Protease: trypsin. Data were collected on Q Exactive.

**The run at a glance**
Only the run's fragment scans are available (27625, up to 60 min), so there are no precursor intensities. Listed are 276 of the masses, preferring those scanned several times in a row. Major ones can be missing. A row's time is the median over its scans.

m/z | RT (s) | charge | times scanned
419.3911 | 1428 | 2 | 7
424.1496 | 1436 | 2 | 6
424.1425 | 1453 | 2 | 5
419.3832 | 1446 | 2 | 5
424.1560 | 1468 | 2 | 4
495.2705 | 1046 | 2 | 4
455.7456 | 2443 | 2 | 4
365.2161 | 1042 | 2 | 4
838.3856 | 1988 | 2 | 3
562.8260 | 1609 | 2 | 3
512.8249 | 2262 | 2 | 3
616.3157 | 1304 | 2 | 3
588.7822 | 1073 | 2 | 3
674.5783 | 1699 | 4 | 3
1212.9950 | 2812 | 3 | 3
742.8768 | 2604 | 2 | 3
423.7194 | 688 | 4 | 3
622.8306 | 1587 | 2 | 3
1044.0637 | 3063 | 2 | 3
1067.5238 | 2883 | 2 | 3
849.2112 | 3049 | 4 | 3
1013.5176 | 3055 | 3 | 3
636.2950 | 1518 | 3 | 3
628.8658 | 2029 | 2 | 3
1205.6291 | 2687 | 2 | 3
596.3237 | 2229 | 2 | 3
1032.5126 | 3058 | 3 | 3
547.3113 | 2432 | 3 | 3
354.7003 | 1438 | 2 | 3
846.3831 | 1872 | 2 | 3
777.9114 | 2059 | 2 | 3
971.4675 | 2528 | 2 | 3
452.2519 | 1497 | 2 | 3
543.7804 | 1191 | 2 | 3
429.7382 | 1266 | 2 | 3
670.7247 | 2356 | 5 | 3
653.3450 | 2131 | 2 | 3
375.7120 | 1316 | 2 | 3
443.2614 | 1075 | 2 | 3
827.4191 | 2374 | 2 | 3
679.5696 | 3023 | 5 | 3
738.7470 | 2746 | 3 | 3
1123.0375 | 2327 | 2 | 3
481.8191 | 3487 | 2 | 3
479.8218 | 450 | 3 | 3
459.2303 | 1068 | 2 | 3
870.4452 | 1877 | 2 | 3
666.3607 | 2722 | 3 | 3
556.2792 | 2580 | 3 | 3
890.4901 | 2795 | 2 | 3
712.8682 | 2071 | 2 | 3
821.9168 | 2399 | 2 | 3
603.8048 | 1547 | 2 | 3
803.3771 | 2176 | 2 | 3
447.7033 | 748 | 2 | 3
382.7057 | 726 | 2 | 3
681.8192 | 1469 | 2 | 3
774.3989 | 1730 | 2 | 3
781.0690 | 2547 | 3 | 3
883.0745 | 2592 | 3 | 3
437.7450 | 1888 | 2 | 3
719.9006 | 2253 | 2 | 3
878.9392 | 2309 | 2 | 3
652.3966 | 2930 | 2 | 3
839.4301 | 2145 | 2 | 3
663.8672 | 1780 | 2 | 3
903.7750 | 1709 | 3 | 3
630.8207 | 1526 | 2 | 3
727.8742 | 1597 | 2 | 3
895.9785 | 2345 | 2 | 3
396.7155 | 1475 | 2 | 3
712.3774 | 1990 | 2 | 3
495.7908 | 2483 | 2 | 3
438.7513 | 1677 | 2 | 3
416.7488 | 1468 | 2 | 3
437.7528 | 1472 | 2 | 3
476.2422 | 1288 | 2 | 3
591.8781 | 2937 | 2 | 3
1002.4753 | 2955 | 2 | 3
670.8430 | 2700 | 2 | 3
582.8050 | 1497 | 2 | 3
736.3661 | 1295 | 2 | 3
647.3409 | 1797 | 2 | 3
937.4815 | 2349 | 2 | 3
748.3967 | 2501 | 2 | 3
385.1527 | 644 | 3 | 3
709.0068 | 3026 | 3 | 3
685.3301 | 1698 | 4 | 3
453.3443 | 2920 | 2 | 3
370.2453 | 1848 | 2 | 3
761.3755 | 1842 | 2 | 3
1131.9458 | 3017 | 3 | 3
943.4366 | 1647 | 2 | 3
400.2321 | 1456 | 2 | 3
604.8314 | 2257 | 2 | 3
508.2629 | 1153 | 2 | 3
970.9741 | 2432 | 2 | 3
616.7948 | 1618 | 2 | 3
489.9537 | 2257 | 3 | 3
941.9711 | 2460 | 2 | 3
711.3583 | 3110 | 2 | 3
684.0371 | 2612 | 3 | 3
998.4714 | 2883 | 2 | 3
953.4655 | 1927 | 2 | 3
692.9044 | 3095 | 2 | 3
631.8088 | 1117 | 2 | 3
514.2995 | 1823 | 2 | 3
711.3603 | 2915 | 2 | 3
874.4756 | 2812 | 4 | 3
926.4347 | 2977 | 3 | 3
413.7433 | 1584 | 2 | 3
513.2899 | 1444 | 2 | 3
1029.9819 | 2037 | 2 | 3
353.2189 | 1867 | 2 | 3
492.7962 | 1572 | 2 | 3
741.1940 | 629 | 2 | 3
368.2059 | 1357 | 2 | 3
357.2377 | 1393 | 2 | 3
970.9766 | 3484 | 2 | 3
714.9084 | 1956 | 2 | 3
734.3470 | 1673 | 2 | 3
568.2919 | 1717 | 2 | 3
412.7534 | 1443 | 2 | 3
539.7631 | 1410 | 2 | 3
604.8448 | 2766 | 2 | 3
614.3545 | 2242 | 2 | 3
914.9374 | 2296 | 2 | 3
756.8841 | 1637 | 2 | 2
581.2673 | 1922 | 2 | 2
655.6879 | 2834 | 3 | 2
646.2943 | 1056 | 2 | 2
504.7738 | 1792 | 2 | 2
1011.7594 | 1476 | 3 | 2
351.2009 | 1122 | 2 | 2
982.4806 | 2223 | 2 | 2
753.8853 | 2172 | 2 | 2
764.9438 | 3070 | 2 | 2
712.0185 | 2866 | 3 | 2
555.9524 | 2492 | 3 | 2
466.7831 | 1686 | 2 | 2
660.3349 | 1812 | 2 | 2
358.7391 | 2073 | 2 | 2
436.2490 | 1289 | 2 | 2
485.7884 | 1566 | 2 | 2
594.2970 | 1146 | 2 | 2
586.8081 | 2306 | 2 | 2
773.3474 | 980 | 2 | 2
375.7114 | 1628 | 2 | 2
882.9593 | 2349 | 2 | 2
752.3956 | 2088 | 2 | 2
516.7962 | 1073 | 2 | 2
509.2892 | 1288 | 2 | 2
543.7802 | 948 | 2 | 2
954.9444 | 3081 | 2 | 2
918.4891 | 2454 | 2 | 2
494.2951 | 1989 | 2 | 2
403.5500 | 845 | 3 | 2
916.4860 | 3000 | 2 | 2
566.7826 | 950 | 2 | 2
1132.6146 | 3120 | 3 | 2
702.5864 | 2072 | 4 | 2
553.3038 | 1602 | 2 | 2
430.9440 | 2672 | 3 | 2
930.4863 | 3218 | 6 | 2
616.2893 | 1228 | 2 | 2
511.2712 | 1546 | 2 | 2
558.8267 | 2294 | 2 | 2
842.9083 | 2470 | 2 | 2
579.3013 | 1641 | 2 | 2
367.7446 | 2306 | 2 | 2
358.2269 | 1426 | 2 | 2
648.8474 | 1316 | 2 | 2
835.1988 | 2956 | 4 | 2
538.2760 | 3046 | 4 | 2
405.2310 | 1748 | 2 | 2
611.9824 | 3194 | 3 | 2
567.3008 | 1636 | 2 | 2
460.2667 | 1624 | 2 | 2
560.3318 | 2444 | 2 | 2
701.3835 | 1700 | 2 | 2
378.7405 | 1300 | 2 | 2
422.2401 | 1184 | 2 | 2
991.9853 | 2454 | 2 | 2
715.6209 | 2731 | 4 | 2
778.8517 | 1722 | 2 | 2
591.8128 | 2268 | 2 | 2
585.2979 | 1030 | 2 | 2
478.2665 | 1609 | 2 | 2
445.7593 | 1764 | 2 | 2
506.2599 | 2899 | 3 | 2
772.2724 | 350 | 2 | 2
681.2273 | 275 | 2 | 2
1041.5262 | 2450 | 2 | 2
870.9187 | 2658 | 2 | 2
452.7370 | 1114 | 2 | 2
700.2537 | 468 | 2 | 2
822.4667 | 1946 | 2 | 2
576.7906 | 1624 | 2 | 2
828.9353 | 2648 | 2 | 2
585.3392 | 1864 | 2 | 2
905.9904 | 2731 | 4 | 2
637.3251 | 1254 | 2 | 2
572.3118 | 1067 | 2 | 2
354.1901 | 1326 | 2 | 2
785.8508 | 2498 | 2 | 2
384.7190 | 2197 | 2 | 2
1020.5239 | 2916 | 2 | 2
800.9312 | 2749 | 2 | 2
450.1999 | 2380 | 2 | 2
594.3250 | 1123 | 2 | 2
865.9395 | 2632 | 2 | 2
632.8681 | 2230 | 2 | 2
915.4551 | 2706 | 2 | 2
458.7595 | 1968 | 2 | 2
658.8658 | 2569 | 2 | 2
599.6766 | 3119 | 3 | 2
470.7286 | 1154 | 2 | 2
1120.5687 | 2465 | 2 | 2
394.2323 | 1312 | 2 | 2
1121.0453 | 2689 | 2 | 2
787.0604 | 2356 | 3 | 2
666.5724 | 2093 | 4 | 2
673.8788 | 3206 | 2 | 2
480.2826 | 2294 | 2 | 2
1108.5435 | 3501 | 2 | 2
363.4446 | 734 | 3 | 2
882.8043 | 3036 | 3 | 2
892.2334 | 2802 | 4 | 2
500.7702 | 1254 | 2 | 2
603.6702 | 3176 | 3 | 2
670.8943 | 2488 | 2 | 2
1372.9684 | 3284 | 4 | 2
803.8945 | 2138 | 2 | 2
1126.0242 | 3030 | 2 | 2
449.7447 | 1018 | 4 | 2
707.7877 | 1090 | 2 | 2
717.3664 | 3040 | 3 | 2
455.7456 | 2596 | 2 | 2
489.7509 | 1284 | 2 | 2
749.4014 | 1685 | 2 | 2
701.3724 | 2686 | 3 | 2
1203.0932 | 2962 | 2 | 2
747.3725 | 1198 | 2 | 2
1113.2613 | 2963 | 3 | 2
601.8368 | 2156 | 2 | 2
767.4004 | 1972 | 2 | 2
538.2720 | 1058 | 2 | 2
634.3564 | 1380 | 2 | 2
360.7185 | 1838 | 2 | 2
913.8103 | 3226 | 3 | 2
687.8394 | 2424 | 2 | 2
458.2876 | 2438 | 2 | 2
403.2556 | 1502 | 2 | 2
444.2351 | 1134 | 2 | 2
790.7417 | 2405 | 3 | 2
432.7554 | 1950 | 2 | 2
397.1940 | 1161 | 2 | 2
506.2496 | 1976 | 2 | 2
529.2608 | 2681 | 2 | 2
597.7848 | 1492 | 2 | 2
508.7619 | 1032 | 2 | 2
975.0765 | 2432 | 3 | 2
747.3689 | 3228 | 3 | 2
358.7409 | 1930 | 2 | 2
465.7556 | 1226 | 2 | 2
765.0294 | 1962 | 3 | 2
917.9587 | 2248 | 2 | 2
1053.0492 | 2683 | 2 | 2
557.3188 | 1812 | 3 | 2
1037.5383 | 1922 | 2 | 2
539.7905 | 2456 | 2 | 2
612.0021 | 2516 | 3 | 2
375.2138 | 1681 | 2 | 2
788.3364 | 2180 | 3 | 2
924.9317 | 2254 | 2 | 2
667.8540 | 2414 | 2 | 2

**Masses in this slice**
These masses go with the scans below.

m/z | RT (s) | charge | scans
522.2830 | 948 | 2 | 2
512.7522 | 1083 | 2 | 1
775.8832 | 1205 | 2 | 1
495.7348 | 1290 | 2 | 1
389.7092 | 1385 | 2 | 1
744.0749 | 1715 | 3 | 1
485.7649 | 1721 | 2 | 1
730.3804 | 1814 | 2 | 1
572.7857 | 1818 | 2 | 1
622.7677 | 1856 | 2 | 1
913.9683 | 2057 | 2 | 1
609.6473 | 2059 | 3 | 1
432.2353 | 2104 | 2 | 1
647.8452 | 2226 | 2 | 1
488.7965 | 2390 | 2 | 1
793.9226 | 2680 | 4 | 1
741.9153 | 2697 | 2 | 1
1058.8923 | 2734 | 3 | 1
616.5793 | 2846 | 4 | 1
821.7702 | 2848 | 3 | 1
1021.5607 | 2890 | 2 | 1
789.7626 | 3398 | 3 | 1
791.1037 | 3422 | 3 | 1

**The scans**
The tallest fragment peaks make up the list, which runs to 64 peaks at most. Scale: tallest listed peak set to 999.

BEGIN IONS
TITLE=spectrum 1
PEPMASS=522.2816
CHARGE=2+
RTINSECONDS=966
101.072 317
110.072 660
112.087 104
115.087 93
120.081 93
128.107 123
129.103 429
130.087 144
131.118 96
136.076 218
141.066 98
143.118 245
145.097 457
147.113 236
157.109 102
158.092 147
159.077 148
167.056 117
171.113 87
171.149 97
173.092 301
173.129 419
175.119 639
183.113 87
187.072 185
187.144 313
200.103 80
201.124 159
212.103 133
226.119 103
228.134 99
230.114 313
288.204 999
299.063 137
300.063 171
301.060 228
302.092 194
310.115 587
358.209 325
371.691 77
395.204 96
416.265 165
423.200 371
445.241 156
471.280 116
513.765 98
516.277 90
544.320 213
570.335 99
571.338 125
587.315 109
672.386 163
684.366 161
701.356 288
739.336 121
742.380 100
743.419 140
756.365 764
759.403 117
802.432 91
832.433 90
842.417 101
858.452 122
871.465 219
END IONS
Call: TAGINAASPNK
Probability: 99%
What each peak is: y1-H2O (129.10); y1-NH3 (130.09); a2 (145.10); y1 (147.11); b2 (173.09); b3-H2O (212.10); b3 (230.11); y3 (358.21); y4 (445.24); precursor-NH3^2 (513.77); y5 (516.28); y6 (587.32); y7 (701.36); y9 (871.47)

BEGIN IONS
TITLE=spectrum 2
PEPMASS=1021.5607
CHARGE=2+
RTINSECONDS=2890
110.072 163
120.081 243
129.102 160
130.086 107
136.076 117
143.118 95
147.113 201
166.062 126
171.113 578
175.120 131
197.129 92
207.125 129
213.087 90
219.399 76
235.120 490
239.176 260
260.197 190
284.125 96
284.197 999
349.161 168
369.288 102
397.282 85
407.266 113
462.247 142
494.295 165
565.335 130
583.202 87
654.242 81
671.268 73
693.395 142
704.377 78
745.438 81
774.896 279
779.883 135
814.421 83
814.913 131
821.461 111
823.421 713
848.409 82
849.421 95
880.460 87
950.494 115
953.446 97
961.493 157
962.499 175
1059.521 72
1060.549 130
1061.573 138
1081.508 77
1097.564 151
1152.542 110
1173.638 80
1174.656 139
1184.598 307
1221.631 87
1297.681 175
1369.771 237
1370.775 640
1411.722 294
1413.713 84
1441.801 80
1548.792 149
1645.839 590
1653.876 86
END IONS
Call: VALLPHNLSFEQGAASFLK
Probability: 99%
What each peak is: Imm-H (110.07); Imm-F (120.08); y1-H2O (129.10); y1-NH3 (130.09); a2 (143.12); y1 (147.11); b2 (171.11); internal-PH-CO (207.13); internal-PH (235.12); y2 (260.20); b3 (284.20); internal-PHN (349.16); a4 (369.29); b4 (397.28); y3 (407.27); internal-LPHN (462.25); y4 (494.30); y5 (565.34); y7 (693.40); b7 (745.44); y14^2 (774.90); y15-H2O^2 (814.42); y15-NH3^2 (814.91); y15^2 (823.42); y9 (950.49); y10 (1097.56); y11 (1184.60); y12 (1297.68); y13 (1411.72); y15 (1645.84)
Likely co-fragmented peptide: ASDNPDAPVLVLTGELGTDR [z=2] - y1 (175.12); b7 (671.27); y8 (848.41); y9 (961.49); y13 (1369.77)

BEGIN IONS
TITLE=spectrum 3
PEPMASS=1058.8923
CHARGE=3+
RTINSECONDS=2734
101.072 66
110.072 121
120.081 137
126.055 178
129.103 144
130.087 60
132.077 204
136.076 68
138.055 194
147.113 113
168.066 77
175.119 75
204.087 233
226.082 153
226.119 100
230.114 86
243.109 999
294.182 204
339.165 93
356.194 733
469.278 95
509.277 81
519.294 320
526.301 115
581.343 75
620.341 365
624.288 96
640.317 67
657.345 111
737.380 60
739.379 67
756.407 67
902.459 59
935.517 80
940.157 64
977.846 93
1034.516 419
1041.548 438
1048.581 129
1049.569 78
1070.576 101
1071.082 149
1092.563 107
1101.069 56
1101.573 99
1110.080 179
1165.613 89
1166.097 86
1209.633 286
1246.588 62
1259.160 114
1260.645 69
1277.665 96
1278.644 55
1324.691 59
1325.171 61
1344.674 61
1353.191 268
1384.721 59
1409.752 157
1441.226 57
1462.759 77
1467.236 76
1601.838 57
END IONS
Call: NQLLGMVAQHPDVLVGVRPN[Deamidated]GLEDTPQFK isolated at M+1
Probability: 90%
What each peak is: Imm-Q (101.07); Imm-H (110.07); Imm-F (120.08); y1-H2O (129.10); y1-NH3 (130.09); y1 (147.11); b2-NH3 (226.08); internal-PQ (226.12); b2 (243.11); y2 (294.18); b3-NH3 (339.17); b3 (356.19); b4 (469.28); b5-NH3 (509.28); y4 (519.29); b5 (526.30); y5 (620.34); b6-NH3 (640.32); b6 (657.35); b7-NH3 (739.38); b7 (756.41); y17^2 (935.52); y26^3 (940.16); y9 (1034.52); y19^2 (1041.55); b20^2 (1070.58); b20^2 13C (1071.08); b10 (1092.56); y20-H2O^2 (1101.07); y20-NH3^2 (1101.57); y20^2 (1110.08); y22^2 (1209.63); y11 (1246.59); y23^2 (1259.16); b24^2 (1277.67); y24^2 (1324.69); y25-NH3^2 (1344.67); y25^2 (1353.19)

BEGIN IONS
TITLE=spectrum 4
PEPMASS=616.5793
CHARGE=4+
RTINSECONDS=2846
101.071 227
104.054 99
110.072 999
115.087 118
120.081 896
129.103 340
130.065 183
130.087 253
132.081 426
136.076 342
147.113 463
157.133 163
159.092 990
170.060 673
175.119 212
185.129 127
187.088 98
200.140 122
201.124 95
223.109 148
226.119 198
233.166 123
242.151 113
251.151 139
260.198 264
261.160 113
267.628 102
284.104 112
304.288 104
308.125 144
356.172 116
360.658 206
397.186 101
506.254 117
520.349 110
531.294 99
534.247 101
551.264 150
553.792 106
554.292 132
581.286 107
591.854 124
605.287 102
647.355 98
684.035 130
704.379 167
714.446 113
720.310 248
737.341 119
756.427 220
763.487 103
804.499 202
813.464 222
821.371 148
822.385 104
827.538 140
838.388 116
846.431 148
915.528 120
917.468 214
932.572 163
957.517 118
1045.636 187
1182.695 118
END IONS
Call: WNIHADTPQAFHIQGVQFLIK
Probability: 99%
What each peak is: Imm-Q (101.07); Imm-H (110.07); Imm-F (120.08); y1-H2O (129.10); y1-NH3 (130.09); y1 (147.11); Imm-W (159.09); internal-PQ (226.12); internal-FL-CO (233.17); internal-IQ (242.15); internal-IH (251.15); y2 (260.20); internal-FL (261.16); b4-NH3^2 (267.63); b2-NH3 (284.10); internal-AFH (356.17); b6-NH3^2 (360.66); b3-NH3 (397.19); y4 (520.35); b4-NH3 (534.25); b4 (551.26); internal-PQAFH (581.29); y10^2 (591.85); b5-NH3 (605.29); y18^3 (684.04); b6-NH3 (720.31); b6 (737.34); y13-NH3^2 (756.43); y7 (804.50); y14^2 (813.46); b7-NH3 (821.37); b7 (838.39); y8-NH3 (915.53); y8 (932.57); y9 (1045.64); y10 (1182.70)

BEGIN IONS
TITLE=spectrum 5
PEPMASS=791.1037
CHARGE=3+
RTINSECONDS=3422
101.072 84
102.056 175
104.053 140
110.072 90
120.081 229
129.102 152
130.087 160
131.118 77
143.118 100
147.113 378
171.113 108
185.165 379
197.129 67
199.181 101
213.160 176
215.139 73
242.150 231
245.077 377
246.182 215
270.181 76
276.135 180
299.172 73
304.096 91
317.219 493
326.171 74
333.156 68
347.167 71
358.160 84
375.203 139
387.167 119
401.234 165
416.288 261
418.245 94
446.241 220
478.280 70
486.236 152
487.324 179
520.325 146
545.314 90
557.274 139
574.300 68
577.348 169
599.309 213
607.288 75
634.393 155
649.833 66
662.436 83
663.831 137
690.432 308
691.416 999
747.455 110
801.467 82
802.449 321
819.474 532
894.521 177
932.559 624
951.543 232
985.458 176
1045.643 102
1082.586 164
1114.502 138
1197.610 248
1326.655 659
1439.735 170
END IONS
Call: IVGLHGIGFGMDEILQGFAVAVK
Probability: 75%
Other possibilities: IVGIHGIGFGMDEILQGFAVAVK 20%
Mass alone cannot separate the I and L versions.
What each peak is for the first candidate: Imm-Q (101.07); Imm-E (102.06); Imm-M (104.05); Imm-H (110.07); Imm-F (120.08); y1-H2O (129.10); y1-NH3 (130.09); internal-GL-CO (143.12); y1 (147.11); internal-GL (171.11); a2 (185.17); b2 (213.16); internal-LQ (242.15); internal-DE (245.08); y2 (246.18); b3 (270.18); internal-GFA (276.14); internal-LQG (299.17); internal-GMD (304.10); y3 (317.22); internal-QGF (333.16); internal-DEI (358.16); internal-GIGF (375.20); y4 (416.29); internal-LQGF (446.24); y5 (487.32); b5 (520.33); b6 (577.35); b12^2 (599.31); y6 (634.39); a7 (662.44); b13^2 (663.83); b7 (690.43); y7 (691.42); b8 (747.46); y8-NH3 (802.45); y8 (819.47); b9 (894.52); y9 (932.56); b10 (951.54); y10 (1045.64); b11 (1082.59); b12 (1197.61); b13 (1326.66); b14 (1439.74)

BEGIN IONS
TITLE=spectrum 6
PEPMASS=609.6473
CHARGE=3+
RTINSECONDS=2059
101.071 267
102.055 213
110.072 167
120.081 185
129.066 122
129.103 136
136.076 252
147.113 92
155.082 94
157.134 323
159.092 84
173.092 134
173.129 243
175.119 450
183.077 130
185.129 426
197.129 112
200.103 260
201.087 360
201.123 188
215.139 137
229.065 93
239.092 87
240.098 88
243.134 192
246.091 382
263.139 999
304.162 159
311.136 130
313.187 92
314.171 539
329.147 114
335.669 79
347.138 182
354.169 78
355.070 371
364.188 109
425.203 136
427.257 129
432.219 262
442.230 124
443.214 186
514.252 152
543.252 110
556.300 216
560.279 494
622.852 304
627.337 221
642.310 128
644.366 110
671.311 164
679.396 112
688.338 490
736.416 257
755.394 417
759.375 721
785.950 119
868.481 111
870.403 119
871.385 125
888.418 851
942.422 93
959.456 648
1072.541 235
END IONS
Call: IAELEAQLAEAQQQER
Probability: 99%
What each peak is: Imm-Q (101.07); Imm-E (102.06); a2 (157.13); internal-AE-CO (173.09); y1 (175.12); internal-AE-H2O (183.08); b2 (185.13); internal-AQ (200.10); internal-AE (201.09); internal-EL-CO (215.14); internal-EL (243.13); y2 (304.16); internal-EAQ-H2O (311.14); internal-AQL (313.19); b3 (314.17); internal-EAQ (329.15); y5-H2O^2 (335.67); b4 (427.26); y3 (432.22); internal-LEAQ (442.23); internal-AELE (443.21); y4-NH3 (543.25); b5 (556.30); y4 (560.28); b6 (627.34); y5-NH3 (671.31); y5 (688.34); b7 (755.39); y6 (759.38); b8 (868.48); y7-H2O (870.40); y7-NH3 (871.39); y7 (888.42); y8-NH3 (942.42); y8 (959.46); y9 (1072.54)

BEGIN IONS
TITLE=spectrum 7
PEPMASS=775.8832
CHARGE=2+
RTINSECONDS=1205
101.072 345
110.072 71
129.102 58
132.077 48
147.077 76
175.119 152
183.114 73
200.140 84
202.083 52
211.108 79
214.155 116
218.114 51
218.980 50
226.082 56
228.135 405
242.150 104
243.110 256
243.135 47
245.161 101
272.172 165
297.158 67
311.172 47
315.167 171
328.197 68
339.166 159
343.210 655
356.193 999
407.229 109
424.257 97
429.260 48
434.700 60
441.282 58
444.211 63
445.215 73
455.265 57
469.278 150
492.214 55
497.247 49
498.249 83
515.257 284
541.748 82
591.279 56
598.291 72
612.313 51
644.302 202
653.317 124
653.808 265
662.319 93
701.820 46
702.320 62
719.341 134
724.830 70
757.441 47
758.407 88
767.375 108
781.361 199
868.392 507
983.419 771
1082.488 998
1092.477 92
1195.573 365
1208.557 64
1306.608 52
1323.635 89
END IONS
Call: LNQIVDSHEGDAPR
Probability: 99%
What each peak is: Imm-Q (101.07); Imm-H (110.07); y1 (175.12); a2 (200.14); b2-NH3 (211.11); internal-QI-CO (214.16); b2 (228.14); internal-QI (242.15); internal-NQ (243.11); y2 (272.17); a3 (328.20); b3-NH3 (339.17); y3 (343.21); b3 (356.19); y8^2 (434.70); a4 (441.28); internal-NQIV (455.27); b4 (469.28); y9^2 (492.21); y5-H2O (497.25); y5 (515.26); y10^2 (541.75); y11^2 (598.29); y6 (644.30); y12-H2O^2 (653.32); y12-NH3^2 (653.81); y12^2 (662.32); y13^2 (719.34); precursor-NH3^2 (767.38); y7 (781.36); y8 (868.39); y9 (983.42); y10 (1082.49); y11 (1195.57); b11 (1208.56); y12-NH3 (1306.61); y12 (1323.64)

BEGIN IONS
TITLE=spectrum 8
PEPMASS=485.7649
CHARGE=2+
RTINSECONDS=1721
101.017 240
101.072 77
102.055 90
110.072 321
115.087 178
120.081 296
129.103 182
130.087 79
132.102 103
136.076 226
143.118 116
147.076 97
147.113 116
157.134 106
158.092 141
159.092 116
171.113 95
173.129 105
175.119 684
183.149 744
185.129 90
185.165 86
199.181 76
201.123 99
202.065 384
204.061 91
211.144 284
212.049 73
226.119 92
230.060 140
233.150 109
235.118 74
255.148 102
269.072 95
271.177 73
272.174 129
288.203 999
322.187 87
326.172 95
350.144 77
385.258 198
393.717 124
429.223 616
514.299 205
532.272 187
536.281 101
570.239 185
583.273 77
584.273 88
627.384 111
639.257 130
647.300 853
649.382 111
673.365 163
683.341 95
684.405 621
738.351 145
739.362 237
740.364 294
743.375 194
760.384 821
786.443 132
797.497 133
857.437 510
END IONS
Call: IPLDEDLR
Probability: 99%
What each peak is: Imm-E (102.06); y1-NH3 (158.09); y1 (175.12); a2 (183.15); b2 (211.14); y2-NH3 (271.18); y2 (288.20); internal-PLD (326.17); y7^2 (429.22); y4 (532.27); internal-PLDED (570.24); y5 (647.30); y6 (760.38); y7 (857.44)

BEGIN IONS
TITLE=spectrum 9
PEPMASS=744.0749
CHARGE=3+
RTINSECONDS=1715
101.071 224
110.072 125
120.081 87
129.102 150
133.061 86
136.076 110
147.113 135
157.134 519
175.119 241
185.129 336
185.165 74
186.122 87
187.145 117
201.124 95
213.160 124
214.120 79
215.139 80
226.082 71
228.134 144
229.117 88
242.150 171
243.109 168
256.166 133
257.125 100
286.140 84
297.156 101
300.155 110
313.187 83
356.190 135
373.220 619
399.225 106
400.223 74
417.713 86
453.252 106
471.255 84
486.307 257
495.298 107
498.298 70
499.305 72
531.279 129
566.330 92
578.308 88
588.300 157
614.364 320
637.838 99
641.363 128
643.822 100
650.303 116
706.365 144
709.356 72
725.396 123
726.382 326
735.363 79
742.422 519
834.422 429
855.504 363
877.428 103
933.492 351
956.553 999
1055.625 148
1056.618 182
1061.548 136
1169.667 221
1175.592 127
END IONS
Call: AIAANHGAQVQNVTLQQLPTR
Probability: 99%
What each peak is: Imm-Q (101.07); Imm-H (110.07); a2 (157.13); y1 (175.12); b2 (185.13); internal-NV-CO (186.12); internal-TL-CO (187.15); internal-VT (201.12); internal-NV (214.12); internal-TL (215.14); internal-QV (228.13); internal-LQ (242.15); internal-QN (243.11); b3 (256.17); internal-QQ (257.13); y3-NH3 (356.19); y3 (373.22); b9^2 (417.71); internal-TLQQ (471.26); y4 (486.31); b11^2 (531.28); b6 (578.31); b12^2 (588.30); y5 (614.36); b13^2 (637.84); b8 (706.37); y6-NH3 (725.40); y6 (742.42); b9 (834.42); y7 (855.50); b10 (933.49); y8 (956.55); y9 (1055.63); b11 (1061.55); y10 (1169.67); b12 (1175.59)

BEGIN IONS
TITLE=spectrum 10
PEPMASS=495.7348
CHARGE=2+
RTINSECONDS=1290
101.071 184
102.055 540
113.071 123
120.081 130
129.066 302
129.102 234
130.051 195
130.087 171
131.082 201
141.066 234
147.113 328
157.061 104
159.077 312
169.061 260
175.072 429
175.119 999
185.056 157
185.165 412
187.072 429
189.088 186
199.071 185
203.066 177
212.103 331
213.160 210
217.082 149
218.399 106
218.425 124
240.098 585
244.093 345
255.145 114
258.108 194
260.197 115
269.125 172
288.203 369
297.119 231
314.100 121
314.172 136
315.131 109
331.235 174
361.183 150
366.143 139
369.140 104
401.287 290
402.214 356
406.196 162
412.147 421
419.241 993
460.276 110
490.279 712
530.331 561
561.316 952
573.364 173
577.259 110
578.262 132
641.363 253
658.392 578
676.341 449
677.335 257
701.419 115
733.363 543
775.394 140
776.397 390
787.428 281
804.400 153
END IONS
Call: EGAGDAAPFR
Probability: 99%
What each peak is: internal-GA-CO (101.07); a1 (102.06); Imm-F (120.08); internal-GA (129.07); a2 (159.08); b2-H2O (169.06); y1 (175.12); b2 (187.07); b3-H2O (240.10); internal-AGD (244.09); b3 (258.11); b4-H2O (297.12); b4 (315.13); y3-NH3 (402.21); b5-H2O (412.15); y3 (419.24); y4 (490.28); y5 (561.32); y6 (676.34); y7 (733.36); y8 (804.40)
Likely co-fragmented peptide: ASEQLEAIK [z=2] - y1 (147.11); y2 (260.20); y3 (331.24); y4 (460.28); y5 (573.36); y6 (701.42)

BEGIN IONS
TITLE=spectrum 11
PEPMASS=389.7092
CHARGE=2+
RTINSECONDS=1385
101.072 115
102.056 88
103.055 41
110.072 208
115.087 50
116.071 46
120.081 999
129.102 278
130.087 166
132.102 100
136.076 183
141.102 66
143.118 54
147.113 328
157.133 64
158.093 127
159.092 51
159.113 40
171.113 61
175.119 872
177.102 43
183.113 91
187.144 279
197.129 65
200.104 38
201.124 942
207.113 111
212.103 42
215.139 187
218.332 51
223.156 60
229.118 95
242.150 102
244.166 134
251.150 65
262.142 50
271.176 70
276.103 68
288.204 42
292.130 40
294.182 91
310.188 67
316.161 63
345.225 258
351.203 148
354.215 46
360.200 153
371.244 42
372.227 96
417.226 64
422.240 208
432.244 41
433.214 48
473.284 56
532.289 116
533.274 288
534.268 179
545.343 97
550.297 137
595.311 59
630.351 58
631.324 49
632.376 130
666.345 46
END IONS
Call: DLQAGFK
Probability: 85%
What each peak is: Imm-Q (101.07); Imm-F (120.08); y1-H2O (129.10); y1-NH3 (130.09); y1 (147.11); a2 (201.12); b2 (229.12); y2 (294.18); y3 (351.20); y4 (422.24); y5-NH3 (533.27); y5 (550.30)

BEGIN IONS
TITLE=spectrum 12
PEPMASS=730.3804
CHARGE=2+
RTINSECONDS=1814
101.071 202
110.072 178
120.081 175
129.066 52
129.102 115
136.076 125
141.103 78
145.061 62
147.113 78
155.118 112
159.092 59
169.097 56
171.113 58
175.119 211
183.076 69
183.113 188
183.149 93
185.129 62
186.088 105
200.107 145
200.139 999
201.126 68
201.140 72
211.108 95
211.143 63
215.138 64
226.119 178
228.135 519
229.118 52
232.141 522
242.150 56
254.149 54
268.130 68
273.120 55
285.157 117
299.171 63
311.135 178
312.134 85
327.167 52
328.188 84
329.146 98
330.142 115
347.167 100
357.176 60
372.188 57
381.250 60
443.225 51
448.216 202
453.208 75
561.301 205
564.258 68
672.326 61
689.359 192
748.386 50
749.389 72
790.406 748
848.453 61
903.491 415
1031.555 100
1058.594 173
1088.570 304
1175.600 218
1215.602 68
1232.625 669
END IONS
Call: NLGSGQITQITDGR
Probability: 50%
Other possibilities: NLGSGQITQLTDGR 50%
Mass alone cannot separate the I and L versions.
What each peak is for the first candidate: Imm-Q (101.07); internal-GS (145.06); internal-LG (171.11); y1 (175.12); internal-GQ (186.09); a2 (200.14); b2-NH3 (211.11); internal-IT (215.14); b2 (228.14); y2 (232.14); internal-QI (242.15); b3-NH3 (268.13); internal-SGQ (273.12); b3 (285.16); internal-GQI (299.17); y3-NH3 (330.14); y3 (347.17); b4 (372.19); y4 (448.22); y5 (561.30); y6-NH3 (672.33); y6 (689.36); y7 (790.41); y8 (903.49); y9 (1031.56); y10 (1088.57); y11 (1175.60); y12-NH3 (1215.60); y12 (1232.63)

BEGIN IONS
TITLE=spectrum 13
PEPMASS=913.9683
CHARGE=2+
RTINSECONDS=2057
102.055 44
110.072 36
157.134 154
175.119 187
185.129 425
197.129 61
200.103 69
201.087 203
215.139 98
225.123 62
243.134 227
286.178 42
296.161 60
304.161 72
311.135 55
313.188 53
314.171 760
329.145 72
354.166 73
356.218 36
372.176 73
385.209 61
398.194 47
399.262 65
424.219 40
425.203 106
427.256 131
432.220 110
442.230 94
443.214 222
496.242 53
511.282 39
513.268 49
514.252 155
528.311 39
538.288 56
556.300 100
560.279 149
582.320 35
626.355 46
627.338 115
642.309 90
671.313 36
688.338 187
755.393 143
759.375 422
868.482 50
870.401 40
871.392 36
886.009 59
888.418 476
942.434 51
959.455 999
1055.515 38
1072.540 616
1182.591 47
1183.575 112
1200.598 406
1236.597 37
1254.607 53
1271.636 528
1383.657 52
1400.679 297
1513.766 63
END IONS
Same neutral mass as scan 6, in a different charge state and at about the same time. Recurring here: that scan's y2, y3, y4, y5, y6, y7, y8 and y9.
Call: IAELEAQLAEAQQQER
Probability: 99%
What each peak is: Imm-E (102.06); a2 (157.13); y1 (175.12); b2 (185.13); internal-AQ (200.10); internal-AE (201.09); internal-EL-CO (215.14); internal-EL-H2O (225.12); internal-EL (243.13); a3 (286.18); b3-H2O (296.16); y2 (304.16); internal-EAQ-H2O (311.14); internal-AQL (313.19); b3 (314.17); internal-EAQ (329.15); internal-ELE-H2O (354.17); internal-ELE (372.18); internal-LAEA (385.21); a4 (399.26); b4 (427.26); y3 (432.22); internal-LEAQ (442.23); internal-AELE (443.21); b5-H2O (538.29); b5 (556.30); y4 (560.28); b6 (627.34); y5-NH3 (671.31); y5 (688.34); b7 (755.39); y6 (759.38); b8 (868.48); y7-H2O (870.40); y7-NH3 (871.39); y7 (888.42); y8-NH3 (942.43); y8 (959.46); y9-NH3 (1055.52); y9 (1072.54); y10-H2O (1182.59); y10-NH3 (1183.58); y10 (1200.60); y11-NH3 (1254.61); y11 (1271.64); y12-NH3 (1383.66); y12 (1400.68); y13 (1513.77)

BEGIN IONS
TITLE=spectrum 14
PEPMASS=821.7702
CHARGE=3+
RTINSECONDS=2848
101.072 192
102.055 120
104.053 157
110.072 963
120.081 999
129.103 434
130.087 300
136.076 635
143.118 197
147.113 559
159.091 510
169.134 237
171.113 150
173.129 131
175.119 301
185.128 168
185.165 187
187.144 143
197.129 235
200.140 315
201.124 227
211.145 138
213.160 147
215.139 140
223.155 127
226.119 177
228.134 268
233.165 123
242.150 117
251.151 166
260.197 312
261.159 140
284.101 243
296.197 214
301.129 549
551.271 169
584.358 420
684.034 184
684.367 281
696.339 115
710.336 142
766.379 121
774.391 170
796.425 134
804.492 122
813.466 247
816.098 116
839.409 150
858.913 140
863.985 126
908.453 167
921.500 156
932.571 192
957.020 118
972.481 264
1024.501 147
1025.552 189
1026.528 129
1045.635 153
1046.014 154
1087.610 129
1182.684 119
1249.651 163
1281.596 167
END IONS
Same neutral mass as scan 4, in a different charge state and at about the same time. The peaks in common include scan 4's y1, y2, y7, y8, y9, y10, y14^2 and y18^3.
Call: WNIHADTPQAFHIQGVQFLIK
Probability: 99%
What each peak is: Imm-Q (101.07); Imm-H (110.07); Imm-F (120.08); y1-H2O (129.10); y1-NH3 (130.09); y1 (147.11); Imm-W (159.09); y3^2 (187.14); internal-NI-CO (200.14); internal-IH-CO (223.16); internal-PQ (226.12); internal-NI (228.13); internal-FL-CO (233.17); internal-IQ (242.15); internal-IH (251.15); y2 (260.20); internal-FL (261.16); b2-NH3 (284.10); b2 (301.13); b4 (551.27); y18^3 (684.03); y18^3 13C (684.37); b13^2 (766.38); y7 (804.49); y14^2 (813.47); precursor-NH3^3 (816.10); b15^2 (858.91); y15^2 (863.99); b16^2 (908.45); y16^2 (921.50); y8 (932.57); y17^2 (957.02); b17^2 (972.48); y18^2 (1025.55); y9 (1045.64); b18^2 (1046.01); y10 (1182.68); b11 (1281.60)

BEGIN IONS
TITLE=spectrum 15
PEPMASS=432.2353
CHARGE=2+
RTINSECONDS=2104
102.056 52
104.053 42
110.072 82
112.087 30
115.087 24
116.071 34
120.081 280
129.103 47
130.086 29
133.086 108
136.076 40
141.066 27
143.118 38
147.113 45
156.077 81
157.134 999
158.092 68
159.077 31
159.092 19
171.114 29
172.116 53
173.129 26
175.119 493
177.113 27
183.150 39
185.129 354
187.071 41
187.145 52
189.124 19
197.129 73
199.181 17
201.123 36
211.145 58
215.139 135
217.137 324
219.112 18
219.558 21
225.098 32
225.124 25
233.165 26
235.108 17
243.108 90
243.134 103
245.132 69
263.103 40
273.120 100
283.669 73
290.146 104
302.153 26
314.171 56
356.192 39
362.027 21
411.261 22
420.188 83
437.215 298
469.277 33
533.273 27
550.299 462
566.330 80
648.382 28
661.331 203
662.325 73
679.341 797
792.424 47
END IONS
Call: AIEEFVR
Probability: 50%
What each peak is: Imm-E (102.06); Imm-R-NH3 (112.09); Imm-F (120.08); a2 (157.13); y1-NH3 (158.09); y1 (175.12); b2 (185.13); internal-IE-CO (215.14); internal-IE-H2O (225.12); internal-IE (243.13); b3 (314.17); y4-NH3 (533.27); y4 (550.30); y5-H2O (661.33); y5 (679.34); y6 (792.42)

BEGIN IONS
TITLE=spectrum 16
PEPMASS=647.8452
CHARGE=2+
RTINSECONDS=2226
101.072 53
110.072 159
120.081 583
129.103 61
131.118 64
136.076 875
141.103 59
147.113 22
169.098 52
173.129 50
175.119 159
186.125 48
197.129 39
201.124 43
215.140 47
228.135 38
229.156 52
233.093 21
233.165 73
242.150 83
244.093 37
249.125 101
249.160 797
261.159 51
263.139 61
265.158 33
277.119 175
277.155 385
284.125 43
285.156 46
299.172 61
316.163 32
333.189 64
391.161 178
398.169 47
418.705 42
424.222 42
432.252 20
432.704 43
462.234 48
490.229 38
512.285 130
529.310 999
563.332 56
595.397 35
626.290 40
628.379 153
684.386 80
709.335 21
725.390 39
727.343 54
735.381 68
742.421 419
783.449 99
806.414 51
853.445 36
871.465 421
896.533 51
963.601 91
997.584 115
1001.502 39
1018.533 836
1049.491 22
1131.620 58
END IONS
Call: YLFENVPVGTR
Probability: 99%
What each peak is: Imm-F (120.08); Imm-Y (136.08); y1 (175.12); internal-VP (197.13); internal-LF-CO (233.17); internal-EN (244.09); internal-FE-CO (249.13); a2 (249.16); internal-LF (261.16); y5^2 (265.16); internal-FE (277.12); b2 (277.16); y3-NH3 (316.16); y3 (333.19); internal-FEN (391.16); b3 (424.22); internal-FENV (490.23); y5-NH3 (512.29); y5 (529.31); y6 (628.38); y7-NH3 (725.39); y7 (742.42); y8 (871.47); b9-H2O (1001.50); y9 (1018.53); y10 (1131.62)

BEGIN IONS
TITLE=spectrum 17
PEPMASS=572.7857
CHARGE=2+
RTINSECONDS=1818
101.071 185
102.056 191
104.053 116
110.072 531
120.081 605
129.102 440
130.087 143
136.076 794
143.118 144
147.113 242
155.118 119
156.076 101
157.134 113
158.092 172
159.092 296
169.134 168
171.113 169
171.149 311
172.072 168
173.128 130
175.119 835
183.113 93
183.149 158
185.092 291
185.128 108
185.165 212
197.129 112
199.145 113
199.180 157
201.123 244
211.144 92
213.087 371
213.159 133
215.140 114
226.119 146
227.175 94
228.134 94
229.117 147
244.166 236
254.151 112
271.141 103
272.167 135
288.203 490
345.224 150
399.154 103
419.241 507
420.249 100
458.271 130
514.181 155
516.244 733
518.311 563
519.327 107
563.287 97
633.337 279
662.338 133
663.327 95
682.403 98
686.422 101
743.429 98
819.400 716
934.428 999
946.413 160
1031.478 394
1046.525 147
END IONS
Call: IPDGEDVPFR
Probability: 99%
What each peak is: Imm-E (102.06); Imm-F (120.08); y1-NH3 (158.09); y1 (175.12); a2 (183.15); b2 (211.14); internal-PDGE (399.15); y3 (419.24); internal-PDGED (514.18); y9^2 (516.24); y4 (518.31); y5 (633.34); y7 (819.40); y8 (934.43); y9 (1031.48)

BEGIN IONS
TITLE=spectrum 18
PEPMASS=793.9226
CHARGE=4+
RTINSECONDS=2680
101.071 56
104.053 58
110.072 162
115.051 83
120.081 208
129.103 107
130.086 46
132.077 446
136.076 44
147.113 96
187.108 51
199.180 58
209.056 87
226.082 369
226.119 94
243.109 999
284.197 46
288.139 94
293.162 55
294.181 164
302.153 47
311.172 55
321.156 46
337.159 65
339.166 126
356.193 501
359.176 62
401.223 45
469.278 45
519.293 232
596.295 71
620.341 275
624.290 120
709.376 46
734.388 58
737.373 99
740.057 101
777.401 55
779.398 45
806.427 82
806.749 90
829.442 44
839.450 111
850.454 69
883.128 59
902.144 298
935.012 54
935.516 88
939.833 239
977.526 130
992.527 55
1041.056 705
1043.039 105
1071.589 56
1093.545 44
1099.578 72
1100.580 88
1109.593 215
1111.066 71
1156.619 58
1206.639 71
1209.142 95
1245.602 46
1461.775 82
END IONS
Call: NQLLGMVAQHPDVLVGVRPNGLEDTPQFK
Probability: 99%
What each peak is: Imm-Q (101.07); Imm-M (104.05); Imm-H (110.07); Imm-F (120.08); y1-H2O (129.10); y1-NH3 (130.09); y1 (147.11); b2-NH3 (226.08); internal-PQ (226.12); b2 (243.11); internal-LLG (284.20); internal-GMV (288.14); y2 (294.18); internal-LGM (302.15); b3-NH3 (339.17); b3 (356.19); internal-GMVA (359.18); internal-LGMV (401.22); b4 (469.28); y4 (519.29); y5 (620.34); y20^3 (740.06); y14^2 (779.40); y22^3 (806.43); y23^3 (839.45); y24^3 (883.13); y25^3 (902.14); y17^2 (935.01); y17^2 13C (935.52); y26^3 (939.83); y27^3 (977.53); y18^2 (992.53); y19^2 (1041.06); y20-H2O^2 (1100.58); y20^2 (1109.59); y22^2 (1209.14); y11 (1245.60)

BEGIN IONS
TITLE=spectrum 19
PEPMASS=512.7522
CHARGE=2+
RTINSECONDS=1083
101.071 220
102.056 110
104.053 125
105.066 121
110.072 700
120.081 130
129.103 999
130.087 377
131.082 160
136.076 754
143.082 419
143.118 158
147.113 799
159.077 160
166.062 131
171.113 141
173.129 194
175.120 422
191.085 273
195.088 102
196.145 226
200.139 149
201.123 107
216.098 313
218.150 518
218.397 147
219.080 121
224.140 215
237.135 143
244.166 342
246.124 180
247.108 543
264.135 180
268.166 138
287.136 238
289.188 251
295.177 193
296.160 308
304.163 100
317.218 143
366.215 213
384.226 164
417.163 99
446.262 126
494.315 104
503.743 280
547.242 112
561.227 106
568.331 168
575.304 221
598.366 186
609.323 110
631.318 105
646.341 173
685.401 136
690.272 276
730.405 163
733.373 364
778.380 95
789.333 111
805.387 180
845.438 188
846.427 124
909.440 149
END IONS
Call: QYSAEEVAK
Probability: 99%
What each peak is: a1 (101.07); Imm-E (102.06); y1-H2O (129.10); y1-NH3 (130.09); Imm-Y (136.08); y1 (147.11); y2-H2O (200.14); y2-NH3 (201.12); y2 (218.15); a2 (264.14); y3 (317.22); internal-SAEE (417.16); y4 (446.26); precursor-H2O^2 (503.74); b5-H2O (561.23); y5 (575.30); y6 (646.34); b6-H2O (690.27); y7 (733.37)

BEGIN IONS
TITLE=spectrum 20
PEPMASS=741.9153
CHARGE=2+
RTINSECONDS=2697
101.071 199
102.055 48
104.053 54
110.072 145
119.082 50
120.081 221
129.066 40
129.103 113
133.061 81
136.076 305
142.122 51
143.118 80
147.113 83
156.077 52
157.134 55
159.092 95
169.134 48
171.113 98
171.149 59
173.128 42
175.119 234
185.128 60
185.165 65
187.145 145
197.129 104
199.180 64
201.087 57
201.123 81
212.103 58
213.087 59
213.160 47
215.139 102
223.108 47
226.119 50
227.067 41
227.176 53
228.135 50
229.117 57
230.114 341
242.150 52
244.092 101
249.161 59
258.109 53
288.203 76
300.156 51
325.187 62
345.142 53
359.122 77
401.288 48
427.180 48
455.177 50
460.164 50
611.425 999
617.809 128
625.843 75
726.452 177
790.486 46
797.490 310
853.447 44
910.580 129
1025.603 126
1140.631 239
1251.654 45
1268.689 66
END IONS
Call: LTQDDLADPLLLR
Probability: 99%
What each peak is: Imm-Q (101.07); internal-LA-CO (157.13); y1 (175.12); internal-LA (185.13); a2 (187.15); b2-H2O (197.13); internal-LL-CO (199.18); internal-DL-CO (201.12); internal-TQ-H2O (212.10); internal-DP (213.09); b2 (215.14); internal-LL (227.18); internal-DL (229.12); internal-TQ (230.11); internal-QD (244.09); y2 (288.20); internal-DLA (300.16); b3-H2O (325.19); internal-TQD (345.14); internal-QDD (359.12); y3 (401.29); y5 (611.43); y11-H2O^2 (625.84); y6 (726.45); y7 (797.49); y8 (910.58); y9 (1025.60); y10 (1140.63); y11-NH3 (1251.65); y11 (1268.69)

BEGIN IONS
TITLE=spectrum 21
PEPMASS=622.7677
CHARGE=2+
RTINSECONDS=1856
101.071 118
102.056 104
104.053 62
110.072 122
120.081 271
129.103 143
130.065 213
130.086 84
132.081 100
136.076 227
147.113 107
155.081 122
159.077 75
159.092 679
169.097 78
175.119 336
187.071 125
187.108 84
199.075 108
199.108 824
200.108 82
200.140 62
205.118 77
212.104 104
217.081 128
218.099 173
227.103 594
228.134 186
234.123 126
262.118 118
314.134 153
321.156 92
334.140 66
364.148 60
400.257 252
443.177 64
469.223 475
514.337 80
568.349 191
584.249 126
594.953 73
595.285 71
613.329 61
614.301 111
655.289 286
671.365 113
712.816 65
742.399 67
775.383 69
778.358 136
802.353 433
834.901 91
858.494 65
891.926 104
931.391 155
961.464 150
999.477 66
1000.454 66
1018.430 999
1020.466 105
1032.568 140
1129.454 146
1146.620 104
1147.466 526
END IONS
Call: PESEFADMYR
Probability: 99%
What each peak is: Imm-E (102.06); Imm-M (104.05); Imm-F (120.08); Imm-Y (136.08); internal-AD-CO (159.08); y1 (175.12); internal-AD (187.07); a2 (199.11); internal-ES (217.08); b2 (227.10); b3 (314.13); y2-NH3 (321.16); internal-FAD (334.14); internal-SEF (364.15); b4 (443.18); y3 (469.22); y4 (584.25); y5 (655.29); y6 (802.35); y7 (931.39); y8 (1018.43); y9-H2O (1129.45); y9 (1147.47)

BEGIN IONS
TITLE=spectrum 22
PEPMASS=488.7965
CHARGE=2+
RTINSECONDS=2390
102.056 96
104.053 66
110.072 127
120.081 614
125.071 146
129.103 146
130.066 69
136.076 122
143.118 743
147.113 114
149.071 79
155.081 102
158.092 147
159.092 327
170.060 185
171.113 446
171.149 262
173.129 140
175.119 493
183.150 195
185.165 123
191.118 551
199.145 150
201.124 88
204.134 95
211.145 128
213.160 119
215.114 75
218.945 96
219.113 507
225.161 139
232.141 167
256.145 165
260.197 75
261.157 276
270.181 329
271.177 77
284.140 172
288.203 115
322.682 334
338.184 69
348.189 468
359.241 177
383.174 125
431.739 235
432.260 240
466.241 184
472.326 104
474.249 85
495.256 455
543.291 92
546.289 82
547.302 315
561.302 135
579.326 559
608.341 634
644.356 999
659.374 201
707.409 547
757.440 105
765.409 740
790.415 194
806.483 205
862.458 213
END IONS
Call: GLVVLFSGGK
Probability: 99%
What each peak is: Imm-F (120.08); y1-H2O (129.10); a2 (143.12); y1 (147.11); b2 (171.11); y2 (204.13); y3 (261.16); b3 (270.18); y4 (348.19); y5 (495.26); y6 (608.34); y7 (707.41); y8 (806.48)

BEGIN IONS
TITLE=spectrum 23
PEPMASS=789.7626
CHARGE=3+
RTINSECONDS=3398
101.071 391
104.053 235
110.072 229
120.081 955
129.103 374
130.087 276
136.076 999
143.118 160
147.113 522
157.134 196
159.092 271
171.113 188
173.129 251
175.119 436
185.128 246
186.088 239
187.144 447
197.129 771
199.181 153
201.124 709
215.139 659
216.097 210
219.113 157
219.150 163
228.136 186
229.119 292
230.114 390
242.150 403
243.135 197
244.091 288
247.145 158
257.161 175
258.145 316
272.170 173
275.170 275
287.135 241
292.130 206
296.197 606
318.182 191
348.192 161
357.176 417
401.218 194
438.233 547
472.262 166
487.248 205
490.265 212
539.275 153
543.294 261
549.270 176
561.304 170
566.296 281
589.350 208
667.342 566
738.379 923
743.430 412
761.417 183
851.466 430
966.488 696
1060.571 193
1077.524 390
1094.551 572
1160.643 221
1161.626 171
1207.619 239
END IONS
Call: ITVFAAASLTNALQDIATQYQK
Probability: 90%
What each peak is: Imm-Q (101.07); Imm-F (120.08); y1-H2O (129.10); y1-NH3 (130.09); Imm-Y (136.08); y1 (147.11); internal-AL-CO (157.13); internal-TV-CO (173.13); internal-AL (185.13); internal-NA (186.09); a2 (187.14); b2-H2O (197.13); internal-TV (201.12); b2 (215.14); internal-TN (216.10); internal-FA (219.11); internal-VF-CO (219.15); internal-DI (229.12); internal-TQ (230.11); internal-LQ (242.15); internal-QD (244.09); internal-VF (247.15); y2-H2O (257.16); y2-NH3 (258.15); y2 (275.17); internal-TNA (287.14); internal-QY (292.13); b3-H2O (296.20); internal-VFA (318.18); internal-TVF (348.19); internal-LQD (357.18); y3 (438.23); y9-NH3^2 (539.28); y4-NH3 (549.27); y4 (566.30); y5 (667.34); y6 (738.38); b8 (761.42); y7 (851.47); y8 (966.49); y9-NH3 (1077.52); y9 (1094.55); b12 (1160.64); y10 (1207.62)

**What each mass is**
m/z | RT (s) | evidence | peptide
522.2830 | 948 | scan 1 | TAGINAASPNK
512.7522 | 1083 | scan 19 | QYSAEEVAK
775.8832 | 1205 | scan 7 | LNQIVDSHEGDAPR
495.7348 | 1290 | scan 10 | EGAGDAAPFR
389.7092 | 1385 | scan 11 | DLQAGFK
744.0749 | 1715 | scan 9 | AIAANHGAQVQNVTLQQLPTR
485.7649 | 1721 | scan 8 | IPLDEDLR
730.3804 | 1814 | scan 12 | NLGSGQITQITDGR (I or L uncertain)
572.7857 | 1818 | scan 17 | IPDGEDVPFR
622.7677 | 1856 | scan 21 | PESEFADMYR
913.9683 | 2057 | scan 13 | IAELEAQLAEAQQQER
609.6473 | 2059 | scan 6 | IAELEAQLAEAQQQER
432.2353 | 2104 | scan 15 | AIEEFVR (uncertain)
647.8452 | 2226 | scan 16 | YLFENVPVGTR
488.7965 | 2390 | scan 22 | GLVVLFSGGK
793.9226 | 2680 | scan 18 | NQLLGMVAQHPDVLVGVRPNGLEDTPQFK
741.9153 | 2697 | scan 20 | LTQDDLADPLLLR
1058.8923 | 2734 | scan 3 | NQLLGMVAQHPDVLVGVRPN[Deamidated]GLEDTPQFK isolated at M+1
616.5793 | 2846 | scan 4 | WNIHADTPQAFHIQGVQFLIK
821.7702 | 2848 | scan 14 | WNIHADTPQAFHIQGVQFLIK
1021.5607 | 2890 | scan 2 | VALLPHNLSFEQGAASFLK
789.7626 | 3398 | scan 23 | ITVFAAASLTNALQDIATQYQK
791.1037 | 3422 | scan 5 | IVGLHGIGFGMDEILQGFAVAVK (I or L uncertain)